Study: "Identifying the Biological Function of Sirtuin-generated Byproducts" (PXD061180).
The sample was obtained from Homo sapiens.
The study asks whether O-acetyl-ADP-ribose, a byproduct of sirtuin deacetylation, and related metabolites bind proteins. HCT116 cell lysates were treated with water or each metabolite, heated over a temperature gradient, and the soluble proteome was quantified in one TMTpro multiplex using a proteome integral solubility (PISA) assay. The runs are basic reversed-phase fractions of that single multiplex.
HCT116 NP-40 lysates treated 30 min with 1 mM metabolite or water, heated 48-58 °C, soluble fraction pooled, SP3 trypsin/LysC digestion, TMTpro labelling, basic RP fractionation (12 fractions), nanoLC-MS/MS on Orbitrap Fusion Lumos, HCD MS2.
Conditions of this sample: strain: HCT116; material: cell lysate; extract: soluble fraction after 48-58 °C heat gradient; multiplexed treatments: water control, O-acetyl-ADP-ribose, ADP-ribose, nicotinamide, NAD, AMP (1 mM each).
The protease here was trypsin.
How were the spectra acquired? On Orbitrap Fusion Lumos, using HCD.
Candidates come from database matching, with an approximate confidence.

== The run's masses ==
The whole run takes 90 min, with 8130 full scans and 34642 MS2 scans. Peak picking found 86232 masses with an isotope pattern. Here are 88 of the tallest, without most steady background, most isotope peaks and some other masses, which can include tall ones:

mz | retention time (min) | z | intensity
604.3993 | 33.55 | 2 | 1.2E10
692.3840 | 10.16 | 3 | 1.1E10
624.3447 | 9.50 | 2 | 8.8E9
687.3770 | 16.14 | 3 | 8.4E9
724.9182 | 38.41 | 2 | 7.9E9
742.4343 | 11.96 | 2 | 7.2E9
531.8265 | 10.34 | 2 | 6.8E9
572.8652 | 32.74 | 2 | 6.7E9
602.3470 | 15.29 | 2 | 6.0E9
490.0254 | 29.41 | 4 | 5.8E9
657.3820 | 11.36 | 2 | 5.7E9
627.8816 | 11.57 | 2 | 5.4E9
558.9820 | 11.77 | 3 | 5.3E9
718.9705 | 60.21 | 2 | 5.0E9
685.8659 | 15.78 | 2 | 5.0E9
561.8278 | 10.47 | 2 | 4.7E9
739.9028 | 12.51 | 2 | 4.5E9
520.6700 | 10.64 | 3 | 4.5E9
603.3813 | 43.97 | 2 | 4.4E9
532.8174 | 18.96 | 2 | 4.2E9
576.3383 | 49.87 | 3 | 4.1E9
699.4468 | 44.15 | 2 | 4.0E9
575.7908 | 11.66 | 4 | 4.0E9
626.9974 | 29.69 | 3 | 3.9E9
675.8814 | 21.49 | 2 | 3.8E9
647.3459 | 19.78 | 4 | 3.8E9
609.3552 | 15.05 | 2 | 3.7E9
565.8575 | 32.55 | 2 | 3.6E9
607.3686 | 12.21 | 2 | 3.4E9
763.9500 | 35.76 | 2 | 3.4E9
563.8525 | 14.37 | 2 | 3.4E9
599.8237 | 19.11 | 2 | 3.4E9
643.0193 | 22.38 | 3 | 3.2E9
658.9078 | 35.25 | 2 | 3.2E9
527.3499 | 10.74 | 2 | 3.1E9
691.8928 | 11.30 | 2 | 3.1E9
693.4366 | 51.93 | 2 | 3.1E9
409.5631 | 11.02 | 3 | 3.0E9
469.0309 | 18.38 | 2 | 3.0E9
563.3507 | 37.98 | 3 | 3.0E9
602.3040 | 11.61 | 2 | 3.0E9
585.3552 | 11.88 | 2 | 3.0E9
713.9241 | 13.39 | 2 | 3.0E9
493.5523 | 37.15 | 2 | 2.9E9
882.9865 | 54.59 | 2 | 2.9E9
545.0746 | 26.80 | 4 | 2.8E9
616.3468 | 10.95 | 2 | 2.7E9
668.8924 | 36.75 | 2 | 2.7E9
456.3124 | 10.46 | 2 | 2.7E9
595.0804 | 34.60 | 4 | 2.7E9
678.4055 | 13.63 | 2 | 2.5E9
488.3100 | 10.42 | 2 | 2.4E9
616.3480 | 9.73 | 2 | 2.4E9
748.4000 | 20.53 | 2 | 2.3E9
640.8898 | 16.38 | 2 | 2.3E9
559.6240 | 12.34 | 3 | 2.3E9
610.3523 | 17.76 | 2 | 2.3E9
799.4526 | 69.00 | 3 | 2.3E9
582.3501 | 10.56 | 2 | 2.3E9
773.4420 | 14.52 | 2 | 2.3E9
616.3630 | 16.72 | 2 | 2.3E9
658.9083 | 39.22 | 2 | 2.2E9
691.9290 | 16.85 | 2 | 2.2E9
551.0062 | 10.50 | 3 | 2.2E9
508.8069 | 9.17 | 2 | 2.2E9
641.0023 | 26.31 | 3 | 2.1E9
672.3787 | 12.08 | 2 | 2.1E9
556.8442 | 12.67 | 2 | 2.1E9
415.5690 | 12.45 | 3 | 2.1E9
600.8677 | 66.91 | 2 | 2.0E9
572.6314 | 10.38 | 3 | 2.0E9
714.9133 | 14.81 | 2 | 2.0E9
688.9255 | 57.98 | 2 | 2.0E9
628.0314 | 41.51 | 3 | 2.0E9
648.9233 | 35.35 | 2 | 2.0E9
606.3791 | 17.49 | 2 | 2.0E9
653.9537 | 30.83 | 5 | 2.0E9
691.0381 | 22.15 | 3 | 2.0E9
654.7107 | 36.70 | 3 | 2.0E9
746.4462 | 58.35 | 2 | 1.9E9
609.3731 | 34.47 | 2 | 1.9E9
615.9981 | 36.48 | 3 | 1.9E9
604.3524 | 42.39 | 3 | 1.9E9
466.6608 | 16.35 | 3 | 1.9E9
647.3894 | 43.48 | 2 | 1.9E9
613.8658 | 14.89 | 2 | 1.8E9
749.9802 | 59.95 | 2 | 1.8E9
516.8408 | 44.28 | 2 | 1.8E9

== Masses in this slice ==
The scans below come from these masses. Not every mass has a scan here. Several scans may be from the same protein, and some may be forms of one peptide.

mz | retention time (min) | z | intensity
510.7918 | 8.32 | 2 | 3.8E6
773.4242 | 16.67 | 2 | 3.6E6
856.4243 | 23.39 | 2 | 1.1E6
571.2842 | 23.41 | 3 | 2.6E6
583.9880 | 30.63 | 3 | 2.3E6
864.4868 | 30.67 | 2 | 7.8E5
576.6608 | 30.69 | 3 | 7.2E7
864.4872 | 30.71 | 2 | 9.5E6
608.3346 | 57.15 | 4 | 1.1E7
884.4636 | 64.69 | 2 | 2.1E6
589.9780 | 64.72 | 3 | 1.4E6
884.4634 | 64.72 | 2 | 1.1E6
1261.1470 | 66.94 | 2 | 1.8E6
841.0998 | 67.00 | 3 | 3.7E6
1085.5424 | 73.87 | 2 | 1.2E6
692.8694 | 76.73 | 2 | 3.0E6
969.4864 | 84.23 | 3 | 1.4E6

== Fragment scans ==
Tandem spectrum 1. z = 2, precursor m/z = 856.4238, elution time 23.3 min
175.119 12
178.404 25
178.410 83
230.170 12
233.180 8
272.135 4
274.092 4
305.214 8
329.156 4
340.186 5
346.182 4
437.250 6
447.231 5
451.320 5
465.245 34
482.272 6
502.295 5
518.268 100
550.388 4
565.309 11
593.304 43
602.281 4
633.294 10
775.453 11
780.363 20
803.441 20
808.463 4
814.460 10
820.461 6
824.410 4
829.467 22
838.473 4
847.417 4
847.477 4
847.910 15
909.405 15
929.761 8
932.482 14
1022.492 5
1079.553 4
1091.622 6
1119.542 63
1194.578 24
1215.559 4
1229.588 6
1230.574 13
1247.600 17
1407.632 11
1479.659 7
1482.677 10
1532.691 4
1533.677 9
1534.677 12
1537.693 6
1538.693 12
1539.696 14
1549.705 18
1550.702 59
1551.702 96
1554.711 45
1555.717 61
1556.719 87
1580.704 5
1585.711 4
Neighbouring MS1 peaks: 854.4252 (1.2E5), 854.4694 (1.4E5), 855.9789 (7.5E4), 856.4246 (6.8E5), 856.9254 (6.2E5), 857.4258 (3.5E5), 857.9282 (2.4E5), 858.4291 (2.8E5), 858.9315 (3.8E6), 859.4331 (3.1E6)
Marked peaks:
175.12	y1
346.18	y3
447.23	y4
518.27	y5
633.29	y6
780.36	y7
909.41	y8
1022.49	y9
1119.54	y10
1247.60	y11
465.25	b1
593.30	b2
803.44	b4
932.48	b5
1079.55	b6
1194.58	b7
272.14	y2-NH3
329.16	y3-NH3
1229.59	y11-H2O
1230.57	y11-NH3
437.25	a1
565.31	a2
847.42	p-H2O++
847.91	p-NH3++
340.19	internal PIE
602.28	internal PIEFD
305.21	intact tag
Proposed sequence: [TMTpro]-C[Carbamidomethyl]QPIEFDATGNR (99%)
Protein: Integrin alpha-V (ITGAV, P06756)

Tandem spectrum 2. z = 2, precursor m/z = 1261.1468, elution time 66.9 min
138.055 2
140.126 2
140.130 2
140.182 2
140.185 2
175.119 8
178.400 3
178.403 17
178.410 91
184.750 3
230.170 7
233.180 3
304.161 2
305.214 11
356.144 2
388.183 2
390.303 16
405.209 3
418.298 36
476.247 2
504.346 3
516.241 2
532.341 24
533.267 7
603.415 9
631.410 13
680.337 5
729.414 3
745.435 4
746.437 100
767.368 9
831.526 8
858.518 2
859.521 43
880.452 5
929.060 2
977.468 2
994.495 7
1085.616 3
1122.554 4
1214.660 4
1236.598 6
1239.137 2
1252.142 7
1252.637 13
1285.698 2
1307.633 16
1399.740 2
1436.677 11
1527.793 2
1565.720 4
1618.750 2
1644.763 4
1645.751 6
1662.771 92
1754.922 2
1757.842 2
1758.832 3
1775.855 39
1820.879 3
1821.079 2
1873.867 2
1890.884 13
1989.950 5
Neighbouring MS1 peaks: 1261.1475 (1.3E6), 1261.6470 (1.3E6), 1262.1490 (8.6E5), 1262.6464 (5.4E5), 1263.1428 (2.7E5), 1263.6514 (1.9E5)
Marked peaks:
175.12	y1
304.16	y2
405.21	y3
476.25	y4
533.27	y5
680.34	y6
767.37	y7
880.45	y8
994.50	y9
1122.55	y10
1236.60	y11
1307.63	y12
1436.68	y13
1565.72	y14
1662.77	y15
1775.86	y16
1890.88	y17
1989.95	y18
418.30	b1
532.34	b2
631.41	b3
746.44	b4
859.52	b5
1085.62	b7
1214.66	b8
1285.70	b9
1399.74	b10
1527.79	b11
1754.92	b13
388.18	y3-NH3
516.24	y5-NH3
977.47	y9-NH3
1644.76	y15-H2O
1645.75	y15-NH3
1757.84	y16-H2O
1758.83	y16-NH3
1873.87	y17-NH3
729.41	b4-NH3
390.30	a1
504.35	a2
603.42	a3
831.53	a5
1252.14	p-H2O++
1252.64	p-NH3++
356.14	internal PEE
305.21	intact tag
Proposed sequence: [TMTpro]-INVDIPEEANQNLSFGATER (99%)
Protein: Leucine-rich repeat-containing protein 40 (LRRC40, Q9H9A6)

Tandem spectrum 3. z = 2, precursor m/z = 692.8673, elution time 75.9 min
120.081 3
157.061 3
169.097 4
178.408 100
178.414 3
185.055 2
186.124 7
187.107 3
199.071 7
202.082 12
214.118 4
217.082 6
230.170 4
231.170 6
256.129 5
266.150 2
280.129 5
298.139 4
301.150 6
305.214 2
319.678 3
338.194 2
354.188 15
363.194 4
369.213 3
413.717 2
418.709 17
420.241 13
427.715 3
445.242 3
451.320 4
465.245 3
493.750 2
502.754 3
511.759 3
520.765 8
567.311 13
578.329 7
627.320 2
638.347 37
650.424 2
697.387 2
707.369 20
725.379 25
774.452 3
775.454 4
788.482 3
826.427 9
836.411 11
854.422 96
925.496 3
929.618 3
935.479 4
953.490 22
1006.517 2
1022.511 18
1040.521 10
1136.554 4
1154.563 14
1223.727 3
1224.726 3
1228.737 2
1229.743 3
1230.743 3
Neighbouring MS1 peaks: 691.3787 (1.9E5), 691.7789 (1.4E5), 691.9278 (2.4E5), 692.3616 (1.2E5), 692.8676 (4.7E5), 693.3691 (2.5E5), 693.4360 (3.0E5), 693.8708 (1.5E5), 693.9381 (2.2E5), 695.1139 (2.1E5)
Marked peaks:
231.17	y2
420.24	b1
567.31	b2
638.35	b3
725.38	b4
854.42	b5
953.49	b6
1040.52	b7
1154.56	b8
707.37	b4-H2O
836.41	b5-H2O
935.48	b6-H2O
1022.51	b7-H2O
1136.55	b8-H2O
697.39	a4
826.43	a5
925.50	a6
169.10	internal VS-H2O
186.12	internal NV-CO
187.11	internal VS
199.07	internal SE-H2O
202.08	internal SN
214.12	internal NV
217.08	internal SE
301.15	internal VSN
120.08	immonium F
305.21	intact tag
Proposed sequence: [TMTpro]-DFASEVSNVL (99%)
Protein: Signal transducing adapter molecule 1 (STAM, Q92783)

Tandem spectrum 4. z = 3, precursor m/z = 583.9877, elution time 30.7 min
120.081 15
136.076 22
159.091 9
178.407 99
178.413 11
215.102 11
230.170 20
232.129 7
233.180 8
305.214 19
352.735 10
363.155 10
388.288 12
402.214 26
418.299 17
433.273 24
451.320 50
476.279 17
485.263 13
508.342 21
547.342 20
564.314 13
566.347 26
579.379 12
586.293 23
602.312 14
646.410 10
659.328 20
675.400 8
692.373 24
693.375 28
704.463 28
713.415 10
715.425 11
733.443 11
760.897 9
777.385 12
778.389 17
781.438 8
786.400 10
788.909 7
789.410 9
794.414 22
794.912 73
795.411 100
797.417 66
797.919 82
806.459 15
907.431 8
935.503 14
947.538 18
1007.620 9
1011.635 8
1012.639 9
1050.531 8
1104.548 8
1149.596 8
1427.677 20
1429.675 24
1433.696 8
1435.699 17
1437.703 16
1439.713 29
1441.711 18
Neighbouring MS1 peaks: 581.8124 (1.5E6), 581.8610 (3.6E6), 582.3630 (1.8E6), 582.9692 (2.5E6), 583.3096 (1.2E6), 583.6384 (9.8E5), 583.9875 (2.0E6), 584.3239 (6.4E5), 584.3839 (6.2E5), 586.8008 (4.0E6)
Marked peaks:
451.32	y1
579.38	y2
402.21	y4++
1104.55	y7
602.31	y8++
418.30	b1
547.34	b2
646.41	b3
733.44	b4
947.54	b6
786.40	y4-NH3
715.43	b4-H2O
305.21	intact tag
Proposed sequence: [TMTpro]-LEVSVDSDQK[TMTpro] plus a sodium ion in place of a proton (+21.982 Da), site not determined (90%)
Protein: Integrin alpha-V (ITGAV, P06756)

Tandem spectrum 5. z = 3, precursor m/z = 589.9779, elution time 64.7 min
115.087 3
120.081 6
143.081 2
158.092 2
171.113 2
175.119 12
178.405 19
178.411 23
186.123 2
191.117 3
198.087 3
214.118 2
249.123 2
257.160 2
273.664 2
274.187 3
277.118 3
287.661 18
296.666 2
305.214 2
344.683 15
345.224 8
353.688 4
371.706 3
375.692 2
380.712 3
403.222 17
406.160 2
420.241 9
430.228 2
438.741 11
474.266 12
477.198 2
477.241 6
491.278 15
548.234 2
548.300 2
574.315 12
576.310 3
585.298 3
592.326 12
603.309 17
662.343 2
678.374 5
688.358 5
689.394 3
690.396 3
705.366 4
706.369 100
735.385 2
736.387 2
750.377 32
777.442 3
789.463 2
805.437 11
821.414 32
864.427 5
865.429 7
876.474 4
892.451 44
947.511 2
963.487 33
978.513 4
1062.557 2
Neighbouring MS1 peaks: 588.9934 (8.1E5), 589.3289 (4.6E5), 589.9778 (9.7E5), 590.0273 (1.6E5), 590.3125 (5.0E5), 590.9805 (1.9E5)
Marked peaks:
175.12	y1
274.19	y2
345.22	y3
474.27	y4
603.31	y5
750.38	y6
375.69	y6++
821.41	y7
892.45	y8
963.49	y9
1062.56	y10
420.24	b1
491.28	b2
592.33	b3
706.37	b4
805.44	b5
876.47	b6
947.51	b7
158.09	y1-NH3
257.16	y2-NH3
585.30	y5-H2O
574.32	b3-H2O
688.36	b4-H2O
678.37	a4
777.44	a5
115.09	internal AA-CO
143.08	internal AA
171.11	internal VA
186.12	internal NV-CO
214.12	internal NV
249.12	internal FE-CO
277.12	internal FE
406.16	internal FEE
477.20	internal AFEE
120.08	immonium F
305.21	intact tag
Proposed sequence: [TMTpro]-DATNVAAAFEEAVR (99%)
Protein: Ras-related protein Rab-9A (RAB9A, P51151)

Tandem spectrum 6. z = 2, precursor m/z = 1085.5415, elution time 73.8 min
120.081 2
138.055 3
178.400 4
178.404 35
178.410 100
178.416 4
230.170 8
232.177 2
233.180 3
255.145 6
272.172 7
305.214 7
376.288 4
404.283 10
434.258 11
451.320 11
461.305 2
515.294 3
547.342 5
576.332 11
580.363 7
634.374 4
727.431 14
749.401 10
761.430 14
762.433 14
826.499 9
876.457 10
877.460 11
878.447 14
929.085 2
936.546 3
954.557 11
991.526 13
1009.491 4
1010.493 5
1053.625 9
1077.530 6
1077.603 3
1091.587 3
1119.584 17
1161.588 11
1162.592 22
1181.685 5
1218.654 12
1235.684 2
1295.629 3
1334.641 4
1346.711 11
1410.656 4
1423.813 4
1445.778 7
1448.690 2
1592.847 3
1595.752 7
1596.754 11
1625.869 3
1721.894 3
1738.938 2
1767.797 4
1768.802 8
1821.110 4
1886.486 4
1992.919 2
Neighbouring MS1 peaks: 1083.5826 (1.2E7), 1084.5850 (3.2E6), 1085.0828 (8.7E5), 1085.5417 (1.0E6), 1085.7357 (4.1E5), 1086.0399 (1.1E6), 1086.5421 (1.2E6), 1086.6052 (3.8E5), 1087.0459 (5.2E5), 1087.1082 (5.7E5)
Marked peaks:
272.17	y2
515.29	y5
761.43	y7
876.46	y8
1161.59	y11
404.28	b1
461.31	b2
576.33	b3
1009.49	b7
255.15	y2-NH3
376.29	a1
120.08	immonium F
305.21	intact tag
1010.49	b7 isotope
Proposed sequence: [TMTpro]-VGDFNGDGIDDFVSGVPR (90%)
Protein: Integrin alpha-V (ITGAV, P06756)

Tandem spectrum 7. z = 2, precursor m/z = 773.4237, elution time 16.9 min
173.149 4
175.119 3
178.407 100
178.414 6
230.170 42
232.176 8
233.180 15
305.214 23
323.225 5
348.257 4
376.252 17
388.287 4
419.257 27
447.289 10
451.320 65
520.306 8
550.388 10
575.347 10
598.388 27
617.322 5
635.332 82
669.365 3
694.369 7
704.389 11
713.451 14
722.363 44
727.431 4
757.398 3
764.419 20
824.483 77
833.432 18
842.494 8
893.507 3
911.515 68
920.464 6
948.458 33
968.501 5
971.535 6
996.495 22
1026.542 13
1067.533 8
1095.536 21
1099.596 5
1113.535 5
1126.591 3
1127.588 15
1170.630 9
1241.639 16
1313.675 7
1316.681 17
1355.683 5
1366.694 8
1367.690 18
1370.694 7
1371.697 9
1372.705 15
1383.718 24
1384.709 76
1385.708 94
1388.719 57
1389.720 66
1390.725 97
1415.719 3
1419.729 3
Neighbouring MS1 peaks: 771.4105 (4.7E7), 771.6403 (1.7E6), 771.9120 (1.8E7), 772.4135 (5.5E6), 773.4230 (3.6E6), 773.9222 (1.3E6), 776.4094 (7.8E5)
Marked peaks:
451.32	y1
598.39	y2
727.43	y3
824.48	y4
911.52	y5
1026.54	y6
1127.59	y7
419.26	b1
520.31	b2
635.33	b3
722.36	b4
948.46	b6
1095.54	b7
893.51	y5-H2O
617.32	b3-H2O
694.37	a4
920.46	a6
1067.53	a7
764.42	p-H2O++
305.21	intact tag
Proposed sequence: [TMTpro]-NTDSPEFK[TMTpro] (99%)
Protein: Coiled-coil and C2 domain-containing protein 1A (CC2D1A, Q6P1N0)

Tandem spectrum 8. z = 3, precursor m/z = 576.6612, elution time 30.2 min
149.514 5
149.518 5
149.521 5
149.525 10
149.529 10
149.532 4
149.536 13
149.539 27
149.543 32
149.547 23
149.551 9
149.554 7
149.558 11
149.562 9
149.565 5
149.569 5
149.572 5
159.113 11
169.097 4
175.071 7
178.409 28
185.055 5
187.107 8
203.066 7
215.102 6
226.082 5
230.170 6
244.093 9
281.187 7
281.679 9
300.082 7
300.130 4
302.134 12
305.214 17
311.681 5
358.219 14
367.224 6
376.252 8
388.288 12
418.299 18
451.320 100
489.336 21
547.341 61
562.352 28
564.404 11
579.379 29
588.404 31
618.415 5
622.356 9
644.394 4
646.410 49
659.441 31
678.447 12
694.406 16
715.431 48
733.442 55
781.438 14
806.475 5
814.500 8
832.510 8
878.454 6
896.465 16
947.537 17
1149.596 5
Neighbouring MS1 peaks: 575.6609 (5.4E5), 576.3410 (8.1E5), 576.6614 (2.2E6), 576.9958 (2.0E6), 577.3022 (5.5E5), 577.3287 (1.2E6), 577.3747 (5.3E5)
Relative to scan 4, this peptide measures about 21.98 Da lighter. Recurring here: scan 4's b1, b2, b3, b4, b6, y1 and y2.
Marked peaks:
451.32	y1
579.38	y2
694.41	y3
781.44	y4
896.47	y5
418.30	b1
547.34	b2
646.41	b3
733.44	b4
832.51	b5
947.54	b6
1149.60	b8
562.35	y2-NH3
281.68	y2-NH3++
878.45	y5-H2O
715.43	b4-H2O
814.50	b5-H2O
618.42	a3
159.11	internal VS-CO
169.10	internal VS-H2O
175.07	internal DS-CO
185.06	internal DS-H2O
187.11	internal VS
203.07	internal DS
215.10	internal VD
244.09	internal DQ
302.13	internal SVD
305.21	intact tag
Proposed sequence: [TMTpro]-LEVSVDSDQK[TMTpro] (99%)
Protein: Integrin alpha-V (ITGAV, P06756)

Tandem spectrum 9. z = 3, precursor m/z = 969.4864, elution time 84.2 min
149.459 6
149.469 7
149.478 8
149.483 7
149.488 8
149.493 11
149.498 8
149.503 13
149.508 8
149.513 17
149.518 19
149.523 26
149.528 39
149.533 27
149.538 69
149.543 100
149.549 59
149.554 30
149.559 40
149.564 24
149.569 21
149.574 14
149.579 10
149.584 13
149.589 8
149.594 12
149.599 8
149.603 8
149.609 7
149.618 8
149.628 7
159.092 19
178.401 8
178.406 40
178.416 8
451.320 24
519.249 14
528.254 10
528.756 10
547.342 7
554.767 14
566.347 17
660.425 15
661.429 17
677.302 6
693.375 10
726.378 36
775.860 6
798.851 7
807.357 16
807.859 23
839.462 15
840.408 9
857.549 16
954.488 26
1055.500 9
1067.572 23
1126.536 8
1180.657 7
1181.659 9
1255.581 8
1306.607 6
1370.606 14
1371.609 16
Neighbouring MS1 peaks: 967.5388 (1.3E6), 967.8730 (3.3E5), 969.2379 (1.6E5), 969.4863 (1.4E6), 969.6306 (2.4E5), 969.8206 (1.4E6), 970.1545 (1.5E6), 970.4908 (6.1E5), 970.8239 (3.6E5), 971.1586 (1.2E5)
Marked peaks:
451.32	y1
566.35	y2
726.38	y3
839.46	y4
954.49	y5
1067.57	y6
1180.66	y7
693.38	b4
840.41	b5
1055.50	b7
1126.54	b8
1255.58	b9
1370.61	b10
1306.61	b10-CH4SO
159.09	immonium W
1181.66	y7 isotope
1371.61	b10 isotope
Proposed sequence: [TMTpro]-ATSEM[Oxidation]NTAEDWGLILDIC[Carbamidomethyl]DK[TMTpro] (99%)
Protein: Signal transducing adapter molecule 1 (STAM, Q92783)

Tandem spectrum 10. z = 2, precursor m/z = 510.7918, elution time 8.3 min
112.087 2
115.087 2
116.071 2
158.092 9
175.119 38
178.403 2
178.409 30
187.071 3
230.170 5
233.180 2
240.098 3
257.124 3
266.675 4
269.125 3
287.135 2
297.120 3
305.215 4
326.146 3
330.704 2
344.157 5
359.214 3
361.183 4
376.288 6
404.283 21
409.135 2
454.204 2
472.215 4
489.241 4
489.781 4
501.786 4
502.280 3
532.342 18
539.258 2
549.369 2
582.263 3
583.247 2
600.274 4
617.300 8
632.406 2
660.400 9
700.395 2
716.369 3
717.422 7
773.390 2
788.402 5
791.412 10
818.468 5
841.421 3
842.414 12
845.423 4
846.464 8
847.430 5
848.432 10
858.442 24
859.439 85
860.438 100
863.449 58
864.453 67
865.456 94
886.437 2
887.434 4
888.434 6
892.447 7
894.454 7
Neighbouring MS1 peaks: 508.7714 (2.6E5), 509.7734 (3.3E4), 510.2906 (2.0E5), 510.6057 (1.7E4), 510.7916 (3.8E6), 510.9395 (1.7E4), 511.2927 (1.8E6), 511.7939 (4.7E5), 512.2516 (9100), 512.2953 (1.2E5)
Marked peaks:
175.12	y1
361.18	y3
489.24	y4
617.30	y6
404.28	b1
532.34	b3
660.40	b4
717.42	b5
846.46	b6
158.09	y1-NH3
287.14	y2-NH3
344.16	y3-NH3
472.22	y4-NH3
600.27	y6-NH3
700.40	b5-NH3
376.29	a1
632.41	a4
818.47	a6
501.79	p-H2O++
502.28	p-NH3++
257.12	internal AGQ
112.09	immonium R-NH3
305.22	intact tag
Proposed sequence: [TMTpro]-VAGQGER (98%)
Protein: Integrin alpha-V (ITGAV, P06756)

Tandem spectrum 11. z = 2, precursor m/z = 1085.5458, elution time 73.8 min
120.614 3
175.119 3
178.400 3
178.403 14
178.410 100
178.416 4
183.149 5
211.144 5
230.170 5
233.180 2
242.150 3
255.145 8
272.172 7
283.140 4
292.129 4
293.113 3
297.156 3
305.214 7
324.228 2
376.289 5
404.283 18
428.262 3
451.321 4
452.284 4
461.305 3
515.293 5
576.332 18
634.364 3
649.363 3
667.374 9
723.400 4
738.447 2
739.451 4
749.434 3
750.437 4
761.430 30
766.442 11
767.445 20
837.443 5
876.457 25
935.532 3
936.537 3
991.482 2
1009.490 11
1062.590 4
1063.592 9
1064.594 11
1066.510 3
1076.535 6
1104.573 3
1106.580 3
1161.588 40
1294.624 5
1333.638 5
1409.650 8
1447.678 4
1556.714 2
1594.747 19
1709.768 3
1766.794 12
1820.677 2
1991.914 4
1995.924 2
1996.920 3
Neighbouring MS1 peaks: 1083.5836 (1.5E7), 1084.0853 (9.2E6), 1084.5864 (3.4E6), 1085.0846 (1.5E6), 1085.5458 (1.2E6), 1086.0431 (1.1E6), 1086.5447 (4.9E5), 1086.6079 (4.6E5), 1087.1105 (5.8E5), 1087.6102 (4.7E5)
The same precursor as scan 6 and at about the same time. Recurring here: that scan's b2, b3, b7, y2, y5, y7, y8 and y11.
Marked peaks:
175.12	y1
272.17	y2
428.26	y4
515.29	y5
761.43	y7
876.46	y8
991.48	y9
1104.57	y10
1161.59	y11
1333.64	y13
1447.68	y14
1594.75	y15
1709.77	y16
1766.79	y17
404.28	b1
461.31	b2
576.33	b3
723.40	b4
837.44	b5
1009.49	b7
1066.51	b8
1294.62	b10
1409.65	b11
1556.71	b12
255.15	y2-NH3
376.29	a1
1076.54	p-H2O++
305.21	intact tag
Proposed sequence: [TMTpro]-VGDFNGDGIDDFVSGVPR (99%)
Protein: Integrin alpha-V (ITGAV, P06756)

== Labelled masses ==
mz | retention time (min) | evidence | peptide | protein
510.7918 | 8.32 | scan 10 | [TMTpro]-VAGQGER | ITGAV
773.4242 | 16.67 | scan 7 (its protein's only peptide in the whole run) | [TMTpro]-NTDSPEFK[TMTpro] | CC2D1A (rests on one peptide)
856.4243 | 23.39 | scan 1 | [TMTpro]-C[Carbamidomethyl]QPIEFDATGNR | ITGAV
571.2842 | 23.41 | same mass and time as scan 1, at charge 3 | [TMTpro]-C[Carbamidomethyl]QPIEFDATGNR | ITGAV
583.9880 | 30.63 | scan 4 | [TMTpro]-LEVSVDSDQK[TMTpro] plus a sodium ion in place of a proton (+21.982 Da), site not determined | ITGAV
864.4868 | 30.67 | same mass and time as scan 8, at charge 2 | [TMTpro]-LEVSVDSDQK[TMTpro] | ITGAV
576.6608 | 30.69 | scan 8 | [TMTpro]-LEVSVDSDQK[TMTpro] | ITGAV
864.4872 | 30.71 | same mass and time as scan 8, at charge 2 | [TMTpro]-LEVSVDSDQK[TMTpro] | ITGAV
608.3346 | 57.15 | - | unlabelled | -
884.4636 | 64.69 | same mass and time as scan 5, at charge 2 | [TMTpro]-DATNVAAAFEEAVR | RAB9A
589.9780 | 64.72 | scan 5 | [TMTpro]-DATNVAAAFEEAVR | RAB9A
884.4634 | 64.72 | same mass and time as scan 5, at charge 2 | [TMTpro]-DATNVAAAFEEAVR | RAB9A
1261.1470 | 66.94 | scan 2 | [TMTpro]-INVDIPEEANQNLSFGATER | LRRC40
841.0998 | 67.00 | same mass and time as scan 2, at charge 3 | [TMTpro]-INVDIPEEANQNLSFGATER | LRRC40
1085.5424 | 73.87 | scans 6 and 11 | [TMTpro]-VGDFNGDGIDDFVSGVPR | ITGAV
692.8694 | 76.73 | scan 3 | [TMTpro]-DFASEVSNVL | STAM
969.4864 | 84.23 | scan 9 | [TMTpro]-ATSEM[Oxidation]NTAEDWGLILDIC[Carbamidomethyl]DK[TMTpro] | STAM

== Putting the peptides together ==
- Scans 1, 4, 6, 8, 10 and 11: 4 peptides of Integrin alpha-V (ITGAV, P06756). These scans cover residues 97-108, 258-275, 636-645 and 877-883 of its 1048 residues.
- Scans 3 and 9: 2 peptides of Signal transducing adapter molecule 1 (STAM, Q92783). These scans cover residues 16-35 and 88-97 of its 540 residues.